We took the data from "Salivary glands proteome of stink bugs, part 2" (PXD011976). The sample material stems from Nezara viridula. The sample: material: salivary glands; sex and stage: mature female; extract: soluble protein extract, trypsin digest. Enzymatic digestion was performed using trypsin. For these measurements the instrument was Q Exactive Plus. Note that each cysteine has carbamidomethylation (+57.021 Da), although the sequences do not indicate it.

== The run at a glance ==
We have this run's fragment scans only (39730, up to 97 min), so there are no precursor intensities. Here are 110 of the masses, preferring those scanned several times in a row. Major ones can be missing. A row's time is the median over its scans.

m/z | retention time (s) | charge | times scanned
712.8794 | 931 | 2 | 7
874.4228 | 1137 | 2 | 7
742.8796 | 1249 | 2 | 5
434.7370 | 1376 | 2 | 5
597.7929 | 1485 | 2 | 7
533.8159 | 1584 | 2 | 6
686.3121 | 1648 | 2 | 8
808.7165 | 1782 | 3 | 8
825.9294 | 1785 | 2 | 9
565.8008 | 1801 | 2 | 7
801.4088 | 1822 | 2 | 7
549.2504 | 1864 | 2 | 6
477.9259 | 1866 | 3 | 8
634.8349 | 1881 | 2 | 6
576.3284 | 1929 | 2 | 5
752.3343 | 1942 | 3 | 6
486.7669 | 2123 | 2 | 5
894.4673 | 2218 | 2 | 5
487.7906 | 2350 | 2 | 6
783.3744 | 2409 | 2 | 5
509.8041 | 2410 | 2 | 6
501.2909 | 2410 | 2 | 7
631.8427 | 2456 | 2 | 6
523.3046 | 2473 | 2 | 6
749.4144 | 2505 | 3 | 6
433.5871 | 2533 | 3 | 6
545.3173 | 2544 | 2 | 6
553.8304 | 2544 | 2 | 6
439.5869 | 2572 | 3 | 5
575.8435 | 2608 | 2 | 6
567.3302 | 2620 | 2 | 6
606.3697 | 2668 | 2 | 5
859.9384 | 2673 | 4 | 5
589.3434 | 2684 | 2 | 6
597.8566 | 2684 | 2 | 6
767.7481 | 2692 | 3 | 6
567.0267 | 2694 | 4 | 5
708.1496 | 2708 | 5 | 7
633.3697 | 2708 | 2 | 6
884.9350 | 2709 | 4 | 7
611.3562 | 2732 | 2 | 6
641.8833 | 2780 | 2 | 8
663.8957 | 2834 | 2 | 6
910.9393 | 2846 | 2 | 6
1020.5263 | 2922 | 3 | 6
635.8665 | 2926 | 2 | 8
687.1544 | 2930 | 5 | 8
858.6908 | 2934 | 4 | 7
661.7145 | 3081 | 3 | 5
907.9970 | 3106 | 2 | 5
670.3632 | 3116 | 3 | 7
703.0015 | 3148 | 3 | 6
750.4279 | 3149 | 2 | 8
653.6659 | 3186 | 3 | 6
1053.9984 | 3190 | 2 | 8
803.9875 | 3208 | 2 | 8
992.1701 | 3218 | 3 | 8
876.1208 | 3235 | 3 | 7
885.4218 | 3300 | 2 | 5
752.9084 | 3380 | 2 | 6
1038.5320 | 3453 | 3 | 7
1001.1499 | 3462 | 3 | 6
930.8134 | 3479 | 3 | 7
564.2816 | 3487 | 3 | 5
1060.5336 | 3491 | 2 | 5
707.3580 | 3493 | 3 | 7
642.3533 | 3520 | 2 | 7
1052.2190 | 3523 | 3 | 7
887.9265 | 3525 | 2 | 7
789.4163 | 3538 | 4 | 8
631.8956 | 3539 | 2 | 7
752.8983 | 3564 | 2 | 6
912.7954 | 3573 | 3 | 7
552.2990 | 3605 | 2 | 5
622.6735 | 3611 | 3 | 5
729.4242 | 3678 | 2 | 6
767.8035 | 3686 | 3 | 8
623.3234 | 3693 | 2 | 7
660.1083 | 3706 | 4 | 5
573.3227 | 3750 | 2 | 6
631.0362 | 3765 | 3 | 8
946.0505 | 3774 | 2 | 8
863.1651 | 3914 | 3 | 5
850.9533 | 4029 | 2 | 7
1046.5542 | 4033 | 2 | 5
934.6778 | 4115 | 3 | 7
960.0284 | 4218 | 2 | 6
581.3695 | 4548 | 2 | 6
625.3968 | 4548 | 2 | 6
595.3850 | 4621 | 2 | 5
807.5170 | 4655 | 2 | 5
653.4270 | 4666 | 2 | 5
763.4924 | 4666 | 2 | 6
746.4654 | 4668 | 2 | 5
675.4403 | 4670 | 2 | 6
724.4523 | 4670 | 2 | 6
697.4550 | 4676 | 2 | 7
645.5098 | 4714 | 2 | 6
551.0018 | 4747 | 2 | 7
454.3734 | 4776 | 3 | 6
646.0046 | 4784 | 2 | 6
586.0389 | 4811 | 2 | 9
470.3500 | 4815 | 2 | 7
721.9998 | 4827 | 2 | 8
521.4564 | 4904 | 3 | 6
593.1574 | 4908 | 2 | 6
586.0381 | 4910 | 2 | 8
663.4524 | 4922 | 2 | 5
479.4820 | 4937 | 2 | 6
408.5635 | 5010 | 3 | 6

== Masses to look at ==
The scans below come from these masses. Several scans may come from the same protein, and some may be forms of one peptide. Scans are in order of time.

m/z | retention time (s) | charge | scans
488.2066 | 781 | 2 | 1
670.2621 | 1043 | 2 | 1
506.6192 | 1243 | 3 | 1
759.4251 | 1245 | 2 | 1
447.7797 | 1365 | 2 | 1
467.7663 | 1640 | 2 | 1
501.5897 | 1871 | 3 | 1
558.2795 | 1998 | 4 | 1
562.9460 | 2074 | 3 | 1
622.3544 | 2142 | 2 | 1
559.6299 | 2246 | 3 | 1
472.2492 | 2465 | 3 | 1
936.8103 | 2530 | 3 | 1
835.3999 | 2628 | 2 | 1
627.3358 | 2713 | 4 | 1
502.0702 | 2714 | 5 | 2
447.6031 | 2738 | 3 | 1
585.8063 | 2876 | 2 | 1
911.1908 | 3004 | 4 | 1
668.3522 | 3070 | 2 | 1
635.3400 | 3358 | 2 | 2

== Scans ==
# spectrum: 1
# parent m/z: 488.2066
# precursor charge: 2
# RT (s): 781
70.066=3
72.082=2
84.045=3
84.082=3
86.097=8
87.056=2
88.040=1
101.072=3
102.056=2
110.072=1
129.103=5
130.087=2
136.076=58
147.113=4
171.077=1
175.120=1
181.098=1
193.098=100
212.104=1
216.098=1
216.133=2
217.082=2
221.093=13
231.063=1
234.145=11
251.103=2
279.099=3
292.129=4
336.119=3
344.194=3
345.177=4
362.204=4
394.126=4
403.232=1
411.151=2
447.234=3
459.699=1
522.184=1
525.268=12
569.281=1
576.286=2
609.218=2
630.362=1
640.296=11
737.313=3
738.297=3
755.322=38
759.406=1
Peptide: GYDDYQSK (0.99)
Source protein: Thioredoxin domain-containing protein 17 (NEZAVI_LOCUS11998, A0A9P0HKY5)
Marked peaks: y1 +K (147.113), y2 +S (234.145), y3 +Q (362.204), y4 +Y (525.268), y5 +D (640.296), y6 +D (755.322), y7^2+ +Y (459.699), b2 +GY (221.093), b3 +D (336.119), y1-18 (129.103), y1-17 (130.087), y2-18 (216.133), y3-18 (344.194), y3-17 (345.177), y6-18 (737.313), y6-17 (738.297), a2 (193.098), int. QS (216.098), int. DD (231.063), int. YD-28 (251.103), int. YD (279.099), int. YQ (292.129), int. YDD (394.126), int. DDYQ (522.184), imm(Q-17) (84.045), imm(K-17) (84.082), imm(D) (88.040), imm(Q) (101.072), imm(Y) (136.076)

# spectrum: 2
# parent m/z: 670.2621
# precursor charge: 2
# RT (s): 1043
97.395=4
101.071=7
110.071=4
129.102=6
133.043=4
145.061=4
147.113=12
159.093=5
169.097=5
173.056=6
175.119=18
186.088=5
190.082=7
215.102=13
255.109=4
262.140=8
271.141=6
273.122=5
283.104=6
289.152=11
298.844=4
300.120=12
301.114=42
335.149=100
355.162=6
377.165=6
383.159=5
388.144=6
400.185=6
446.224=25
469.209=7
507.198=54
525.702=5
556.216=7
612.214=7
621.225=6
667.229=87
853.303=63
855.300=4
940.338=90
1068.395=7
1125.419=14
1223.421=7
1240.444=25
Peptide: VN(deam)GQSWCGDCR (0.99)
Source protein: Thioredoxin domain-containing protein 17 (NEZAVI_LOCUS11998, A0A9P0HKY5)
Marked peaks: y1 +R (175.119), y2 +C (335.149), y4 +GD (507.198), y5 +C (667.229), y6 +W (853.303), y7 +S (940.338), y8 +Q (1068.395), y9 +G (1125.419), y10 +N(deam) (1240.444), b2 +VN(deam) (215.102), b4 +GQ (400.185), y8-18^2+ (525.702), y10-17 (1223.421), y10-17^2+ (612.214), b4-17 (383.159), b5-18 (469.209), int. N(deam)G-28 (145.061), int. N(deam)G (173.056), int. GQ (186.088), int. N(deam)GQ (301.114), int. N(deam)GQS (388.144), imm(Q) (101.071), imm(C(cam)) (133.043), imm(W) (159.093)

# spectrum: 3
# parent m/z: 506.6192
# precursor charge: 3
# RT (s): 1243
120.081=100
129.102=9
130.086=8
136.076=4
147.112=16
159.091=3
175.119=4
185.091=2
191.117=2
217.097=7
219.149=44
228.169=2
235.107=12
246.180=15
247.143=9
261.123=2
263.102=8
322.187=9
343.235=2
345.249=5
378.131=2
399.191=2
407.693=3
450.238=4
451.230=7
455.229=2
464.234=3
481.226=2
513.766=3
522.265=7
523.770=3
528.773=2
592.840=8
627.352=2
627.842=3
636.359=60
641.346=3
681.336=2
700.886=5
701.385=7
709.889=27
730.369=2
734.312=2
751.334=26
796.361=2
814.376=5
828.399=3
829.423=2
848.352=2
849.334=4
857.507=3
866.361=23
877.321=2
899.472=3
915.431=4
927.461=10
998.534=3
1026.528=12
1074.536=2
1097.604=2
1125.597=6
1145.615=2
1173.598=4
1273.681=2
Peptide: VFSGNRPTNSIVVK (0.99)
Source protein: Glucose-6-phosphate isomerase (NEZAVI_LOCUS11364, A0A9P0HHF3)
Marked peaks: y1 +K (147.112), y2 +V (246.180), y3 +V (345.249), y8 (857.507), y11^2+ +GNR (592.840), y12^2+ +S (636.359), y13^2+ +F (709.889), b2 +VF (247.143), b11 (1173.598), y1-18 (129.102), y1-17 (130.086), y2-18 (228.169), y12-18^2+ (627.352), y13-18^2+ (700.886), a2 (219.149), int. FS-18 (217.097), int. FS (235.107), imm(F) (120.081), y13-18^2+ iso1 (701.385)

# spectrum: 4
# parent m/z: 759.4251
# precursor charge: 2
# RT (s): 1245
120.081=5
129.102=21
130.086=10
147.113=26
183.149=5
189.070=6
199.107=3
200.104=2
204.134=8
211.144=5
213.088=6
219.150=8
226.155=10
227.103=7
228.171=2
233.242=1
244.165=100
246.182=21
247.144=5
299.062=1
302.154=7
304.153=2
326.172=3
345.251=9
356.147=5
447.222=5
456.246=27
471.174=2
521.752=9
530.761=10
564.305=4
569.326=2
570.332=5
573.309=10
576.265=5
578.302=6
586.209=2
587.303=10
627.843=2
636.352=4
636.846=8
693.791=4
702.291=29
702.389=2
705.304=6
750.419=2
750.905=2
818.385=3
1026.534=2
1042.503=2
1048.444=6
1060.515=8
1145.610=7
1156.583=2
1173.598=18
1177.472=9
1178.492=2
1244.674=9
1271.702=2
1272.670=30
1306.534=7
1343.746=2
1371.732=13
Same neutral mass as scan 3, in a different charge state and at about the same time. Shared peaks include that scan's b2, b11, y1, y2, y3 and y12^2+.
Peptide: VFSGNRPTNSIVVK (0.90)
Source protein: Glucose-6-phosphate isomerase (NEZAVI_LOCUS11364, A0A9P0HHF3)
Marked peaks: y1 +K (147.113), y2 +V (246.182), y3 +V (345.251), y12 (1271.702), y12^2+ (636.352), b2 +VF (247.144), b10 (1060.515), b10^2+ (530.761), b11 +I (1173.598), b11^2+ (587.303), b12 +V (1272.670), b12^2+ (636.846), b13 +V (1371.732), y1-18 (129.102), y1-17 (130.086), y2-18 (228.171), b10-18 (1042.503), b10-18^2+ (521.752), b11-17 (1156.583), b11-18^2+ (578.302), a2 (219.150), a11 (1145.610), a12 (1244.674), a13 (1343.746), p-18^2+ (750.419), p-17^2+ (750.905), imm(F) (120.081)
Probably co-isolated: LPEEDDIEEGGEGK (2+, m/z 758.84): y2 (204.134), b2 (211.144), y5 (447.222), y6 (576.265), y7 (705.304), y8 (818.385), y10 (1048.444), y12 (1306.534)

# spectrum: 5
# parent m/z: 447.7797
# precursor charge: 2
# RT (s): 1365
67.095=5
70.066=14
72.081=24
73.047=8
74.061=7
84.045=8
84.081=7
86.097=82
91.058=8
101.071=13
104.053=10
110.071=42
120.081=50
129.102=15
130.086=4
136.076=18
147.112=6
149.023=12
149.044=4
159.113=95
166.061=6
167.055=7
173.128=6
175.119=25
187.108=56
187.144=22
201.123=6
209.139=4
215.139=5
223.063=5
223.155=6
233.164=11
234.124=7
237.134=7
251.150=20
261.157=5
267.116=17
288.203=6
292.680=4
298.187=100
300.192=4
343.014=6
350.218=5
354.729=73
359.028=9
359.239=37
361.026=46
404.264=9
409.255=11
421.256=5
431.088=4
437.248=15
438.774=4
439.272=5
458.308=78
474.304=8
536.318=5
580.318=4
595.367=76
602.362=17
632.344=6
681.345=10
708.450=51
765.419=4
Peptide: SVLHVALR (0.99)
Source protein: Glucose-6-phosphate isomerase (NEZAVI_LOCUS11364, A0A9P0HHF3)
Marked peaks: y1 +R (175.119), y2 +L (288.203), y3 +A (359.239), y4 +V (458.308), y5 +H (595.367), y5^2+ (298.187), y6 +L (708.450), y6^2+ (354.729), y7^2+ +V (404.264), b2 +SV (187.108), b3 +L (300.192), b4 +H (437.248), b5 +V (536.318), a2 (159.113), a4 (409.255), p-18^2+ (438.774), int. HV-28 (209.139), int. LH-28 (223.155), int. HV (237.134), int. LH (251.150), int. VLH (350.218), int. LHVA (421.256), imm(V) (72.081), imm(L/I) (86.097), imm(H) (110.071)

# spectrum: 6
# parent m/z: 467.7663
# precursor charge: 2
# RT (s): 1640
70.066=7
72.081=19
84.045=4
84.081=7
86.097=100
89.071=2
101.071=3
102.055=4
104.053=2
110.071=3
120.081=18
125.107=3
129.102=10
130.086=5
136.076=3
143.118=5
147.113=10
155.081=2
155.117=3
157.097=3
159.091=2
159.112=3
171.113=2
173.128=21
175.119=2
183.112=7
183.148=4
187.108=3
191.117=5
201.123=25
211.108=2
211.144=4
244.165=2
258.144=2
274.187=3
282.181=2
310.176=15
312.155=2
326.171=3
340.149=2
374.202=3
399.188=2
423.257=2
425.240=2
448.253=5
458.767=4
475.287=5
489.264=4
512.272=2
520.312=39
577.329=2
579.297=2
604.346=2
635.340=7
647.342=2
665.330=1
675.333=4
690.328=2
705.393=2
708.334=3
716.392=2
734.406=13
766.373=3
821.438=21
Peptide: LSVDPIYK (0.99)
Source protein: Glucose-6-phosphate isomerase (NEZAVI_LOCUS11364, A0A9P0HHF3)
Marked peaks: y1 +K (147.113), y2 +Y (310.176), y3 +I (423.257), y4 +P (520.312), y5 +D (635.340), y6 +V (734.406), y7 +S (821.438), b2 +LS (201.123), b5 +VDP (512.272), y1-18 (129.102), y1-17 (130.086), y6-18 (716.392), b2-18 (183.112), b3-18 (282.181), a2 (173.128), int. SV-28 (159.112), int. PI-28 (183.148), int. SV (187.108), int. PI (211.144), int. VDP (312.155), int. DPI (326.171), int. SVDP (399.188), int. VDPI (425.240), imm(P) (70.066), imm(V) (72.081), imm(K-17) (84.081), imm(L/I) (86.097), imm(Y) (136.076)

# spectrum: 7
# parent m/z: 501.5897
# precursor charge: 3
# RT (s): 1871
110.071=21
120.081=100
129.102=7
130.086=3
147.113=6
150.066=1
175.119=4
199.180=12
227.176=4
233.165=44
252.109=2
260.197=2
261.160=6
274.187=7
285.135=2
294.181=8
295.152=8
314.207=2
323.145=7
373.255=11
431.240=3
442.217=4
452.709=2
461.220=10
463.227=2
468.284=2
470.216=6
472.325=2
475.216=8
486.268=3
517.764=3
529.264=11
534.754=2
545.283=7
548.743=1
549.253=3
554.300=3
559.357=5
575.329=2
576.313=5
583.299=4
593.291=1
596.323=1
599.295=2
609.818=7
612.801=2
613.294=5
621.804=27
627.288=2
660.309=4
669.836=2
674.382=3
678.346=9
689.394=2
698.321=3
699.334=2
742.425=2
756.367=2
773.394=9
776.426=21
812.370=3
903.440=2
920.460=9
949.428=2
Peptide: FLGGAHFIDNHFK (0.99)
Source protein: Glucose-6-phosphate isomerase (NEZAVI_LOCUS11364, A0A9P0HHF3)
Marked peaks: y1 +K (147.113), y2 +F (294.181), y3 +H (431.240), y4 +N (545.283), y5 +D (660.309), y6 +I (773.394), y7 +F (920.460), y8^2+ +H (529.264), y10^2+ +GA (593.291), y11^2+ +G (621.804), y12^2+ +L (678.346), b2 +FL (261.160), b6 (583.299), y1-18 (129.102), y1-17 (130.086), y6-17 (756.367), y7-17 (903.440), y11-18^2+ (612.801), y11-17^2+ (613.294), a2 (233.165), int. NH (252.109), int. HF (285.135), int. GGAH (323.145), imm(H) (110.071), imm(F) (120.081)

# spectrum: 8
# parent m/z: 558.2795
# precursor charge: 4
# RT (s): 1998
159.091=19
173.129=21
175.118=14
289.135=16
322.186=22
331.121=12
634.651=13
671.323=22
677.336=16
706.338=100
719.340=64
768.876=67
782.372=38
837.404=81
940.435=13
Peptide: LSENIHVVCVEVDREEFR (0.90)
Source protein: Thioredoxin domain-containing protein 17 (NEZAVI_LOCUS11998, A0A9P0HKY5)
Marked peaks: y1 +R (175.118), y2 +F (322.186), y11^2+ (719.340), y12^2+ +V (768.876), y13^2+ +H (837.404), y17^3+ (706.338), a2 (173.129), int. SEN (331.121)

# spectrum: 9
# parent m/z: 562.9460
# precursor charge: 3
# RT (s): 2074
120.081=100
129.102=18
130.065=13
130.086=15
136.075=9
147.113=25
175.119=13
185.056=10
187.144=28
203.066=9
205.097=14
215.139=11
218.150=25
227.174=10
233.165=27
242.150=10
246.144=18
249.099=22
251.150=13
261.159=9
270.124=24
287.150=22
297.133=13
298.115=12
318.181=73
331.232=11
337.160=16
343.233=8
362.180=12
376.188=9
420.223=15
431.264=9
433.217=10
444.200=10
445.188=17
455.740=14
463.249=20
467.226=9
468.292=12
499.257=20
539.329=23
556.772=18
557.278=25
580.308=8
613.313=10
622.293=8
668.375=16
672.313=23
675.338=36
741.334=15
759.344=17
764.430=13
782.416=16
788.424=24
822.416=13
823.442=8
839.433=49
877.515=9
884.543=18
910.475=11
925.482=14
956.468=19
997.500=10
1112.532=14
Peptide: QWFLDSAGNEAHIAK (0.99)
Source protein: Glucose-6-phosphate isomerase (NEZAVI_LOCUS11364, A0A9P0HHF3)
Marked peaks: y1 +K (147.113), y2 +A (218.150), y3 +I (331.232), y4 +H (468.292), y5 +A (539.329), y6 +E (668.375), y7 +N (782.416), y8 +G (839.433), y8^2+ (420.223), y9 +A (910.475), y9^2+ (455.740), y10 +S (997.500), y10^2+ (499.257), y11 +D (1112.532), y11^2+ (556.772), y12^2+ +L (613.313), y1-18 (129.102), y1-17 (130.086), y8-17 (822.416), b2-18 (297.133), b2-17 (298.115), b3-18 (444.200), b3-17 (445.188), b5-18 (672.313), b6-18 (759.344), a2 (287.150), int. DS-18 (185.056), int. DS (203.066), int. FL-28 (233.165), int. HI (251.150), int. FL (261.159), int. FLD (376.188), imm(F) (120.081), y11^2+ iso1 (557.278)

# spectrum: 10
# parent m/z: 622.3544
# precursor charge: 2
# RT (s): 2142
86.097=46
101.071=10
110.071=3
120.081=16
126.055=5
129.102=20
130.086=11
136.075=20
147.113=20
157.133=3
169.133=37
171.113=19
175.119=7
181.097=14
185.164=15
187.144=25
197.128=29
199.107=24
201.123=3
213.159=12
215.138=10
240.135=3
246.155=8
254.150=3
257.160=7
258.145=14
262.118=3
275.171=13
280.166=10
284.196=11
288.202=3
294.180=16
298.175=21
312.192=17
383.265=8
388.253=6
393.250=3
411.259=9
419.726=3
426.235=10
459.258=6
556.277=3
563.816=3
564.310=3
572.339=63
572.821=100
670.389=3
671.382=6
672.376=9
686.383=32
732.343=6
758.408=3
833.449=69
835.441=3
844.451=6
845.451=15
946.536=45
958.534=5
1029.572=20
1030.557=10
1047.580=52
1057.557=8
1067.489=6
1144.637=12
Peptide: VPTLFNPSLQK (0.99)
Source protein: Thioredoxin domain-containing protein 17 (NEZAVI_LOCUS11998, A0A9P0HKY5)
Marked peaks: y1 +K (147.113), y2 +Q (275.171), y3 +L (388.253), y5 +PS (572.339), y6 +N (686.383), y7 +F (833.449), y8 +L (946.536), y9 +T (1047.580), y10 +P (1144.637), y10^2+ (572.821), b2 +VP (197.128), b3 +T (298.175), b4 +L (411.259), b6 +FN (672.376), y1-18 (129.102), y1-17 (130.086), y2-18 (257.160), y2-17 (258.145), y9-18 (1029.572), y9-17 (1030.557), y10-18^2+ (563.816), y10-17^2+ (564.310), b3-18 (280.166), b4-18 (393.250), a2 (169.133), a4 (383.265), int. PT-28 (171.113), int. PT-18 (181.097), int. TL-28 (187.144), int. PT (199.107), int. SL (201.123), int. TL (215.138), int. FN (262.118), int. PTL-18 (294.180), int. PTL (312.192), int. PSLQ (426.235), int. PTLF (459.258), imm(L/I) (86.097), imm(Q) (101.071), imm(F) (120.081)

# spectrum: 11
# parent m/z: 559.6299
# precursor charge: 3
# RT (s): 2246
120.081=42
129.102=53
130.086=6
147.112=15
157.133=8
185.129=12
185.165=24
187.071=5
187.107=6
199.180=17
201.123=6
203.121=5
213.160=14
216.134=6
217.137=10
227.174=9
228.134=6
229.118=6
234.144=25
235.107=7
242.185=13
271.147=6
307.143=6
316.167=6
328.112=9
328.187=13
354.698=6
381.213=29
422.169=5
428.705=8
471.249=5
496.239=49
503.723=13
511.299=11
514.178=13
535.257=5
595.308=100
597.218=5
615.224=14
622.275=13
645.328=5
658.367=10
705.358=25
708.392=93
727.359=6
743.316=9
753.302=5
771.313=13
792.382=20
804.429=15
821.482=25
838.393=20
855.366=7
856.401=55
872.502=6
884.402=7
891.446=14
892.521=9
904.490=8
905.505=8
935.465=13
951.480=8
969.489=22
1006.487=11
Peptide: IKTPDDGEILVDFSK (0.99)
Source protein: Glucose-6-phosphate isomerase (NEZAVI_LOCUS11364, A0A9P0HHF3)
Marked peaks: y1 +K (147.112), y2 +S (234.144), y3 +F (381.213), y4 +D (496.239), y5 +V (595.308), y6 +L (708.392), y6^2+ (354.698), y7 +I (821.482), b2 +IK (242.185), b7 (727.359), b8 +E (856.401), b8^2+ (428.705), b9 +I (969.489), y1-18 (129.102), y1-17 (130.086), y2-18 (216.134), b8-18 (838.393), b9-18 (951.480), int. LV-28 (185.165), int. GE (187.071), int. IL-28 (199.180), int. LV (213.160), int. IL (227.174), int. FS (235.107), int. PDD (328.112), int. LVD (328.187), int. PDDGE (514.178), imm(F) (120.081)

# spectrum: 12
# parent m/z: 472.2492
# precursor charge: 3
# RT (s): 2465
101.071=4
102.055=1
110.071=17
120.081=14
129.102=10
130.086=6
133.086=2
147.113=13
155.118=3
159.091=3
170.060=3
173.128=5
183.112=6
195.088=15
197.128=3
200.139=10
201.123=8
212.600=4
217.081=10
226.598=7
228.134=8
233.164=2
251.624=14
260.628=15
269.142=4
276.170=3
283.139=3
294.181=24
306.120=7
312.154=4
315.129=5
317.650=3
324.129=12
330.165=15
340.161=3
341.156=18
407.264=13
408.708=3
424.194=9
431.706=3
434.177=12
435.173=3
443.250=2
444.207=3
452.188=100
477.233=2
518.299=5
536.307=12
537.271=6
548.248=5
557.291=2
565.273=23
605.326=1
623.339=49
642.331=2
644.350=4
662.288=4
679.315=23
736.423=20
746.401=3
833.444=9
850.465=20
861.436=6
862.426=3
Peptide: HGEQINISELFK (0.99)
Source protein: Glucose-6-phosphate isomerase (NEZAVI_LOCUS11364, A0A9P0HHF3)
Marked peaks: y1 +K (147.113), y2 +F (294.181), y3 +L (407.264), y4 +E (536.307), y5 +S (623.339), y6 +I (736.423), y7 +N (850.465), b2 +HG (195.088), b3 +E (324.129), b4 +Q (452.188), b4^2+ (226.598), b5 +I (565.273), b5^2+ (283.139), b6 +N (679.315), b6^2+ (340.161), y1-18 (129.102), y1-17 (130.086), y2-18 (276.170), y4-18 (518.299), y5-18 (605.326), y7-17 (833.444), b3-18 (306.120), b4-18 (434.177), b5-17 (548.248), b6-17 (662.288), b8-17^2+ (431.706), a4 (424.194), int. IS-28 (173.128), int. IS-18 (183.112), int. IN-28 (200.139), int. IS (201.123), int. SE (217.081), int. IN (228.134), int. ISE-18 (312.154), int. GEQ (315.129), int. ISE (330.165), int. ISEL (443.250), int. NISE (444.207), int. SELF (477.233), imm(Q) (101.071), imm(E) (102.055), imm(H) (110.071), imm(F) (120.081)

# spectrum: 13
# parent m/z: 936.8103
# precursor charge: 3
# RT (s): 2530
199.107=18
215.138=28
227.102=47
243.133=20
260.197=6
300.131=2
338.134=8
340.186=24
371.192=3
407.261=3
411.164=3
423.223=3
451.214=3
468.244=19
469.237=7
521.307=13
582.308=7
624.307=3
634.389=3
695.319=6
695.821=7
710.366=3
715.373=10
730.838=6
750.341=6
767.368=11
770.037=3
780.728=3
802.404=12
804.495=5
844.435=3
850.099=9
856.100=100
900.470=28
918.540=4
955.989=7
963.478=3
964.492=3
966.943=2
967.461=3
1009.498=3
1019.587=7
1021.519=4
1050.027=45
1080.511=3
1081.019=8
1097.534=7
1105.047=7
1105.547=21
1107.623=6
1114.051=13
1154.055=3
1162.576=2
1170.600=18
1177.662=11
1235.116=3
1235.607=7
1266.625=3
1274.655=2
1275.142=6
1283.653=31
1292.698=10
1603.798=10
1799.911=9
Peptide: IEPELQGNQPVSSHDASTNGLINFIK (0.99)
Source protein: Glucose-6-phosphate isomerase (NEZAVI_LOCUS11364, A0A9P0HHF3)
Marked peaks: y2 +IK (260.197), y3 +F (407.261), y4 +N (521.307), y5 +I (634.389), y7 +GL (804.495), y8 +N (918.540), y9 +T (1019.587), y11 +AS (1177.662), y12 +D (1292.698), y13^2+ +H (715.373), y15 +SS (1603.798), y15^2+ (802.404), y17 +PV (1799.911), y17^2+ (900.470), y18^2+ +Q (964.492), y19^2+ +N (1021.519), y20^2+ +G (1050.027), y21^2+ +Q (1114.051), y22^2+ +L (1170.600), y23^2+ +E (1235.116), y24^2+ +P (1283.653), y24^3+ (856.100), b2 +IE (243.133), b3 +P (340.186), b4 +E (469.237), b5 +L (582.308), b6 +Q (710.366), b9 +GNQ (1009.498), y18-17^2+ (955.989), y21-18^2+ (1105.047), y21-17^2+ (1105.547), b4-18 (451.214), b12-18 (1274.655), b24-17^2+ (1266.625), a2 (215.138), int. EP-28 (199.107), int. EP (227.102), int. QGN (300.131), int. ELQ (371.192), int. SHDA (411.164), int. PELQ (468.244), y23^2+ iso1 (1235.607)

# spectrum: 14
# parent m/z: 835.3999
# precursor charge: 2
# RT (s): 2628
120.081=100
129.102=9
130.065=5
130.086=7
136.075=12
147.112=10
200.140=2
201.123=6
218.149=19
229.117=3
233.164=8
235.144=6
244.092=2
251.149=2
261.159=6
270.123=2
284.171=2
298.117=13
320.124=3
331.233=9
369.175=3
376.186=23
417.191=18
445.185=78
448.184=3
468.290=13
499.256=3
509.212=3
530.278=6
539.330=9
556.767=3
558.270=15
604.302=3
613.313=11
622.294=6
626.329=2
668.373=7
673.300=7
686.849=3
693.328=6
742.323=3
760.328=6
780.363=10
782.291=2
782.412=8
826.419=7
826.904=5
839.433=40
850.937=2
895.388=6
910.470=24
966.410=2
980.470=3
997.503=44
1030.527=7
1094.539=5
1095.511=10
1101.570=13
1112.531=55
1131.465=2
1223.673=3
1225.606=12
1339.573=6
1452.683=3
Compared with scan 9, this peptide measures about 17.03 Da lighter. Shared peaks include scan 9's y7, y8, y9, y10, y10^2+, y11, y11^2+ and y12^2+.
Peptide: (pyro)-QWFLDSAGNEAHIAK (0.99)
Source protein: Glucose-6-phosphate isomerase (NEZAVI_LOCUS11364, A0A9P0HHF3)
Marked peaks: y1 +K (147.112), y2 +A (218.149), y3 +I (331.233), y4 +H (468.290), y5 +A (539.330), y6 +E (668.373), y7 +N (782.412), y8 +G (839.433), y9 +A (910.470), y10 +S (997.503), y10^2+ (499.256), y11 +D (1112.531), y11^2+ (556.767), y12 +L (1225.606), y12^2+ (613.313), y13^2+ +F (686.849), b2 +(pyro)-QW (298.117), b3 +F (445.185), b4 +L (558.270), b5 +D (673.300), b6 +S (760.328), b10 (1131.465), b12 +AH (1339.573), y1-18 (129.102), y1-17 (130.086), y2-18 (200.140), y2-17 (201.123), y10-17 (980.470), y11-17 (1095.511), y12-18^2+ (604.302), b6-18 (742.323), a2 (270.123), a3 (417.191), a4 (530.278), int. LD (229.117), int. FL-28 (233.164), int. NE (244.092), int. HI (251.149), int. FL (261.159), int. FLD (376.186), imm(F) (120.081)

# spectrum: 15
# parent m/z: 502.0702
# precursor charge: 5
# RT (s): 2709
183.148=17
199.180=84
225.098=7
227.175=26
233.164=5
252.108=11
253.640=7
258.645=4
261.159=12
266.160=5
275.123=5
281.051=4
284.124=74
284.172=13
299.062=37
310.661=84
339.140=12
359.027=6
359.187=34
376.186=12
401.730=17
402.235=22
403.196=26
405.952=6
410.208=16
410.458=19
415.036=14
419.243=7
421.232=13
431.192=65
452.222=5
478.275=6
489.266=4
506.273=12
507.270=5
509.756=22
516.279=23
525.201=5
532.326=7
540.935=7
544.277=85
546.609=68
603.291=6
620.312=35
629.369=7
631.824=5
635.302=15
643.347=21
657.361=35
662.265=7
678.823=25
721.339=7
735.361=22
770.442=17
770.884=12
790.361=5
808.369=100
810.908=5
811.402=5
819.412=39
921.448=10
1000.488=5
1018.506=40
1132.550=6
Peptide: LIPADFIVPAISHNPISGNEHHK (0.99)
Source protein: Glucose-6-phosphate isomerase (NEZAVI_LOCUS11364, A0A9P0HHF3)
Marked peaks: y2 +HK (284.172), y3 +H (421.232), y6 +GNE (721.339), y7 +S (808.369), y8 +I (921.448), y9 +P (1018.506), y9^2+ (509.756), y10 +N (1132.550), y11^2+ +H (635.302), y12^2+ +S (678.823), y13^2+ +I (735.361), y14^2+ +A (770.884), y15^2+ +P (819.412), y15^3+ (546.609), b2 +LI (227.175), b6 (657.361), b7 +I (770.442), y2-18 (266.160), y7-18 (790.361), y8-18^2+ (452.222), y9-18 (1000.488), a2 (199.180), a6 (629.369), int. SH (225.098), int. FI-28 (233.164), int. HN (252.108), int. FI (261.159), int. HH (275.123), int. PAD (284.124), int. SHN (339.140), int. DFI (376.186), int. PADF (431.192), int. PAISH (506.273), int. PADFI (544.277), int. PAISHN (620.312), int. PADFIV (643.347)

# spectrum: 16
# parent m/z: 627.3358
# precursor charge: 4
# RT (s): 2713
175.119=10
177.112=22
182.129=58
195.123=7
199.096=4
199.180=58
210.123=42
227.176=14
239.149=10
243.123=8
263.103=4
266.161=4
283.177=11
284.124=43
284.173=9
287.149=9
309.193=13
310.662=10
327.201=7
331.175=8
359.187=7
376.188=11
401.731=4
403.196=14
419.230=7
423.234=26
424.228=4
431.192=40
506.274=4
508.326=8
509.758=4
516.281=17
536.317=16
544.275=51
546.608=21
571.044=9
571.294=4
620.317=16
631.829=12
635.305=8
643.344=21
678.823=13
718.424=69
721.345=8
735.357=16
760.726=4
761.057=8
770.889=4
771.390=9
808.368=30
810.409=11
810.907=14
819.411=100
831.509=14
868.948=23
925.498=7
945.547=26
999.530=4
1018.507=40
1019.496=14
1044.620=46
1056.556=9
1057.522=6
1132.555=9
The same neutral mass as scan 15, in a different charge state and at about the same time. Recurring here: scan 15's y9^2+, y10, y11^2+, y12^2+, y13^2+, y14^2+, y15^2+ and y15^3+.
Peptide: LIPADFIVPAISHNPISGNEHHK (0.99)
Source protein: Glucose-6-phosphate isomerase (NEZAVI_LOCUS11364, A0A9P0HHF3)
Marked peaks: y2 +HK (284.173), y6 (721.345), y7 +S (808.368), y9 +PI (1018.507), y9^2+ (509.758), y10 +N (1132.555), y11^2+ +H (635.305), y12^2+ +S (678.823), y13^2+ +I (735.357), y14^2+ +A (770.889), y15^2+ +P (819.411), y15^3+ (546.608), y16^2+ +V (868.948), y17^2+ +I (925.498), y21^3+ (760.726), b2 +LI (227.176), y2-18 (266.161), y15-18^2+ (810.409), y15-17^2+ (810.907), a2 (199.180), int. PAD (284.124), int. DFI (376.188), int. PADF (431.192), int. PAISH (506.274), int. PADFI (544.275), int. PAISHN (620.317), int. PADFIV (643.344), y21^3+ iso1 (761.057)

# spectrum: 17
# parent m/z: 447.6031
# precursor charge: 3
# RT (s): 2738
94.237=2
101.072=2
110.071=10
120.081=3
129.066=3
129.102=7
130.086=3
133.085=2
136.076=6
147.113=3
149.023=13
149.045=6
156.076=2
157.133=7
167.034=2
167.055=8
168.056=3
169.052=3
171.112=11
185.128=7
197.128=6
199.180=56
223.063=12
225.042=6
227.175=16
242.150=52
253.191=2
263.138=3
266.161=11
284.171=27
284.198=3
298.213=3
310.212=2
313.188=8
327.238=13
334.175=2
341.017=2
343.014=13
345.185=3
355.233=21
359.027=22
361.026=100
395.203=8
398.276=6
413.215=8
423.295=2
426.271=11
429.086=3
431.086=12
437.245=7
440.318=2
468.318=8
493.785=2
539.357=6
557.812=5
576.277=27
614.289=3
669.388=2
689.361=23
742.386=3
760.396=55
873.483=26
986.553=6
Peptide: ILGALLAIYEHK (0.99)
Source protein: Glucose-6-phosphate isomerase (NEZAVI_LOCUS11364, A0A9P0HHF3)
Marked peaks: y1 +K (147.113), y2 +H (284.171), y3 +E (413.215), y4 +Y (576.277), y5 +I (689.361), y5^2+ (345.185), y6 +A (760.396), y7 +L (873.483), y7^2+ (437.245), y8^2+ +L (493.785), y10^2+ +GA (557.812), b2 +IL (227.175), b3 +G (284.198), b4 +A (355.233), b5 +L (468.318), y1-18 (129.102), y1-17 (130.086), y2-18 (266.161), y3-18 (395.203), y6-18 (742.386), a2 (199.180), a4 (327.238), int. GA-28 (101.072), int. GA (129.066), int. AL-28 (157.133), int. LG (171.112), int. AL (185.128), int. LGA (242.150), int. ALL (298.213), imm(H) (110.071), imm(Y) (136.076)

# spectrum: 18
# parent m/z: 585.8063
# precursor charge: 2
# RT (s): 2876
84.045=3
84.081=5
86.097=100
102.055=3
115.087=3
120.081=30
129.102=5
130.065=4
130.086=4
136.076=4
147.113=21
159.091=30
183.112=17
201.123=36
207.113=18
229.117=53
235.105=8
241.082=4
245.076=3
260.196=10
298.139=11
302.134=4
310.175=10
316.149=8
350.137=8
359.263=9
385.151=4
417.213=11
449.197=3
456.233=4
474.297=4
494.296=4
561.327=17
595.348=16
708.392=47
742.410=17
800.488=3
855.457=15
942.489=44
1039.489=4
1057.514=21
Peptide: LDSFFSDVLK (0.99)
Source protein: Thioredoxin domain-containing protein 17 (NEZAVI_LOCUS11998, A0A9P0HKY5)
Marked peaks: y1 +K (147.113), y2 +L (260.196), y3 +V (359.263), y5 +SD (561.327), y6 +F (708.392), y7 +F (855.457), y8 +S (942.489), y9 +D (1057.514), b2 +LD (229.117), b3 +S (316.149), y1-18 (129.102), y1-17 (130.086), b3-18 (298.139), a2 (201.123), int. SF-28 (207.113), int. SF (235.105), int. SDV (302.134), imm(K-17) (84.081), imm(L/I) (86.097), imm(F) (120.081)

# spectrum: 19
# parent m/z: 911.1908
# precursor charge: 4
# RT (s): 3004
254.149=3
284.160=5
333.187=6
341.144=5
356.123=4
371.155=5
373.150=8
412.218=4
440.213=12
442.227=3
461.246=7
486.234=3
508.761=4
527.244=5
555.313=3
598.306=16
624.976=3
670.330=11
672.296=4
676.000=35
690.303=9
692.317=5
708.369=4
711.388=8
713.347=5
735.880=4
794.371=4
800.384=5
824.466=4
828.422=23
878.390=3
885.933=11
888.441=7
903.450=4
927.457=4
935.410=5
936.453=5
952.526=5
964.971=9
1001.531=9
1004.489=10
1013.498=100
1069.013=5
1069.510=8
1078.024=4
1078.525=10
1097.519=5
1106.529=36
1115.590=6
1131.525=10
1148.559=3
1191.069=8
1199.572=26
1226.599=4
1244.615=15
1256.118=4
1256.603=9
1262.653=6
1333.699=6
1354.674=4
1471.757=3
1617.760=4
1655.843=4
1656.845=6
Peptide: GGEPVSYSTGPVIWGEPGTN(deam)GQHAFYQLIHQGTR (0.99)
Source protein: Glucose-6-phosphate isomerase (NEZAVI_LOCUS11364, A0A9P0HHF3)
Marked peaks: y3 +GTR (333.187), y4 +Q (461.246), y5 +H (598.306), y6 +I (711.388), y7 +L (824.466), y8 +Q (952.526), y9 +Y (1115.590), y10 +F (1262.653), y11 +A (1333.699), y12^2+ +H (735.880), y14 +GQ (1655.843), y14^2+ (828.422), y15^2+ +N(deam) (885.933), y16^2+ +T (936.453), y17^2+ +G (964.971), y18^2+ +P (1013.498), y18^3+ (676.000), y19^2+ +E (1078.024), y20^2+ +G (1106.529), y21^2+ +W (1199.572), y22^2+ +I (1256.118), b4 (341.144), b5 +V (440.213), b6 +S (527.244), b7 +Y (690.303), b9 +ST (878.390), b10 +G (935.410), b12 +PV (1131.525), b13 +I (1244.615), y16-18^2+ (927.457), y18-18^2+ (1004.489), y19-18^2+ (1069.013), y19-17^2+ (1069.510), y20-18^2+ (1097.519), y21-17^2+ (1191.069), b7-18 (672.296), b13-18 (1226.599), a5 (412.218), int. GPV (254.149), int. PVS (284.160), int. PGTN(deam) (371.155), int. WGE (373.150), int. IWGE (486.234), y19^2+ iso1 (1078.525), y14 iso1 (1656.845)

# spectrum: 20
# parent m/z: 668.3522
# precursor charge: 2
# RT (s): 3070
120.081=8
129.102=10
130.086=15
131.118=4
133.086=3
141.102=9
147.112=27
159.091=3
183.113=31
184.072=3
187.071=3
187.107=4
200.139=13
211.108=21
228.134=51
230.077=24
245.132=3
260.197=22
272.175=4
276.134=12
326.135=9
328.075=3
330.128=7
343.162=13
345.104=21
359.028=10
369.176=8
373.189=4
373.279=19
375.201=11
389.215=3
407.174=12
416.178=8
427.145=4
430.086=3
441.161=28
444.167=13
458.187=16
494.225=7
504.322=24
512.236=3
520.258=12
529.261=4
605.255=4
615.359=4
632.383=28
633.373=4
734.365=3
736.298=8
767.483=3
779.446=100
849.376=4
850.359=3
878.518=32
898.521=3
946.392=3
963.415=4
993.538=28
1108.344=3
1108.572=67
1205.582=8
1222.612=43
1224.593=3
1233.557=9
Peptide: INDDVFQMLIK (0.99)
Source protein: Glucose-6-phosphate isomerase (NEZAVI_LOCUS11364, A0A9P0HHF3)
Marked peaks: y1 +K (147.112), y2 +I (260.197), y3 +L (373.279), y4 +M (504.322), y5 +Q (632.383), y6 +F (779.446), y7 +V (878.518), y8 +D (993.538), y9 +D (1108.572), y10 +N (1222.612), b2 +IN (228.134), b3 +D (343.162), b4 +D (458.187), b8 (963.415), y1-18 (129.102), y1-17 (130.086), y5-17 (615.359), y10-17 (1205.582), b2-17 (211.108), b3-17 (326.135), b4-17 (441.161), b8-17 (946.392), a2 (200.139), int. ND (230.077), int. ML (245.132), int. FQ (276.134), int. DDV (330.128), int. NDD (345.104), int. QML (373.189), int. VFQ (375.201), int. FQM (407.174), int. FQML (520.258), imm(F) (120.081)

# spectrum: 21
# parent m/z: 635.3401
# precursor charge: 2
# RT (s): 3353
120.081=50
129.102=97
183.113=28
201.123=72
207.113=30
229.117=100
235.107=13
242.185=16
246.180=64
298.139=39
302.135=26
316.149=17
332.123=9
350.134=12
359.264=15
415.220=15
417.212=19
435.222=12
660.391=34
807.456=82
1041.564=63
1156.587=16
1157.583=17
Relative to scan 18, this peptide measures about 99.07 Da heavier. Shared peaks include that scan's b2 and b3. Moved by the same mass: that scan's y1 to 246.180 (y2 here), y2 to 359.264 (y3 here), y5 to 660.391 (y6 here), y6 to 807.456 (y7 here), y8 to 1041.564 (y9 here).
Peptide: LDSFFSDVLKV (0.99)
Source protein: Thioredoxin domain-containing protein 17 (NEZAVI_LOCUS11998, A0A9P0HKY5)
Marked peaks: y2 +KV (246.180), y3 +L (359.264), y6 +SDV (660.391), y7 +F (807.456), y9 +SF (1041.564), y10 +D (1156.587), b2 +LD (229.117), b3 +S (316.149), b3-18 (298.139), a2 (201.123), int. SF-28 (207.113), int. SF (235.107), int. LK (242.185), int. SDV (302.135), int. DSF-18 (332.123), int. DSF (350.134), int. SDVL (415.220), imm(F) (120.081), y10 iso1 (1157.583)

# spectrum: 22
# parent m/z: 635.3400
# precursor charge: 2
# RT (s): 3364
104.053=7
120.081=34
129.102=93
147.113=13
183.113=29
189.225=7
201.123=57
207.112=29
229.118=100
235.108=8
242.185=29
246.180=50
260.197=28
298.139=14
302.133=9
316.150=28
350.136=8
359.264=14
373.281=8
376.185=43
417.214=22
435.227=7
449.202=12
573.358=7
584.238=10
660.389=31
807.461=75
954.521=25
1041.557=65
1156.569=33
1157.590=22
The same precursor as scan 21 and at about the same time. The peaks in common include scan 21's b2, b3, y2, y3, y6, y7, y9 and y10.
Peptide: LDSFFSDVLKV (0.99)
Source protein: Thioredoxin domain-containing protein 17 (NEZAVI_LOCUS11998, A0A9P0HKY5)
Marked peaks: y2 +KV (246.180), y3 +L (359.264), y5 +DV (573.358), y6 +S (660.389), y7 +F (807.461), y8 +F (954.521), y9 +S (1041.557), y10 +D (1156.569), b2 +LD (229.118), b3 +S (316.150), b3-18 (298.139), a2 (201.123), int. SF-28 (207.112), int. SF (235.108), int. LK (242.185), int. SDV (302.133), int. DSF (350.136), int. FSDV (449.202), imm(F) (120.081)

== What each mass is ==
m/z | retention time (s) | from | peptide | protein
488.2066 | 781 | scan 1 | GYDDYQSK | Thioredoxin domain-containing protein 17 (A0A9P0HKY5)
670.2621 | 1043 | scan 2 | VN(deam)GQSWCGDCR | Thioredoxin domain-containing protein 17 (A0A9P0HKY5)
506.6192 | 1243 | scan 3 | VFSGNRPTNSIVVK | Glucose-6-phosphate isomerase (A0A9P0HHF3)
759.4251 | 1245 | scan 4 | VFSGNRPTNSIVVK | Glucose-6-phosphate isomerase (A0A9P0HHF3)
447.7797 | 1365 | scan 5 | SVLHVALR | Glucose-6-phosphate isomerase (A0A9P0HHF3)
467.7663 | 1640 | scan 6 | LSVDPIYK | Glucose-6-phosphate isomerase (A0A9P0HHF3)
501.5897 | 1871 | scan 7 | FLGGAHFIDNHFK | Glucose-6-phosphate isomerase (A0A9P0HHF3)
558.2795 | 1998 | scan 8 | LSENIHVVCVEVDREEFR | Thioredoxin domain-containing protein 17 (A0A9P0HKY5)
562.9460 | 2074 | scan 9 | QWFLDSAGNEAHIAK | Glucose-6-phosphate isomerase (A0A9P0HHF3)
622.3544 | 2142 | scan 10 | VPTLFNPSLQK | Thioredoxin domain-containing protein 17 (A0A9P0HKY5)
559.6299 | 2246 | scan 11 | IKTPDDGEILVDFSK | Glucose-6-phosphate isomerase (A0A9P0HHF3)
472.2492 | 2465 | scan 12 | HGEQINISELFK | Glucose-6-phosphate isomerase (A0A9P0HHF3)
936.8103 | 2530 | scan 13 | IEPELQGNQPVSSHDASTNGLINFIK | Glucose-6-phosphate isomerase (A0A9P0HHF3)
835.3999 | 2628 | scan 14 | (pyro)-QWFLDSAGNEAHIAK | Glucose-6-phosphate isomerase (A0A9P0HHF3)
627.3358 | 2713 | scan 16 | LIPADFIVPAISHNPISGNEHHK | Glucose-6-phosphate isomerase (A0A9P0HHF3)
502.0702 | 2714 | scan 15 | LIPADFIVPAISHNPISGNEHHK | Glucose-6-phosphate isomerase (A0A9P0HHF3)
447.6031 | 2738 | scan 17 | ILGALLAIYEHK | Glucose-6-phosphate isomerase (A0A9P0HHF3)
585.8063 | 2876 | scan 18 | LDSFFSDVLK | Thioredoxin domain-containing protein 17 (A0A9P0HKY5)
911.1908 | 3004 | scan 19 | GGEPVSYSTGPVIWGEPGTN(deam)GQHAFYQLIHQGTR | Glucose-6-phosphate isomerase (A0A9P0HHF3)
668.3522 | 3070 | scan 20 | INDDVFQMLIK | Glucose-6-phosphate isomerase (A0A9P0HHF3)
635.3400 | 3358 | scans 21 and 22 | LDSFFSDVLKV | Thioredoxin domain-containing protein 17 (A0A9P0HKY5)

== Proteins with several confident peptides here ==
- Scans 1, 2, 8, 10, 18, 21 and 22: 6 peptides of Thioredoxin domain-containing protein 17 (NEZAVI_LOCUS11998, A0A9P0HKY5). These scans cover residues 10-17, 37-47, 62-79, 96-106 and 119-129 of its 129 residues.
- Scans 3, 4, 5, 6, 7, 9, 11, 12, 13, 14, 15, 16, 17, 19 and 20: 12 peptides of Glucose-6-phosphate isomerase (NEZAVI_LOCUS11364, A0A9P0HHF3). These scans cover residues 32-39, 48-59, 72-86, 89-99, 126-133, 255-269, 324-336, 395-451, 487-500, 506-517 and 545-570 of its 573 residues.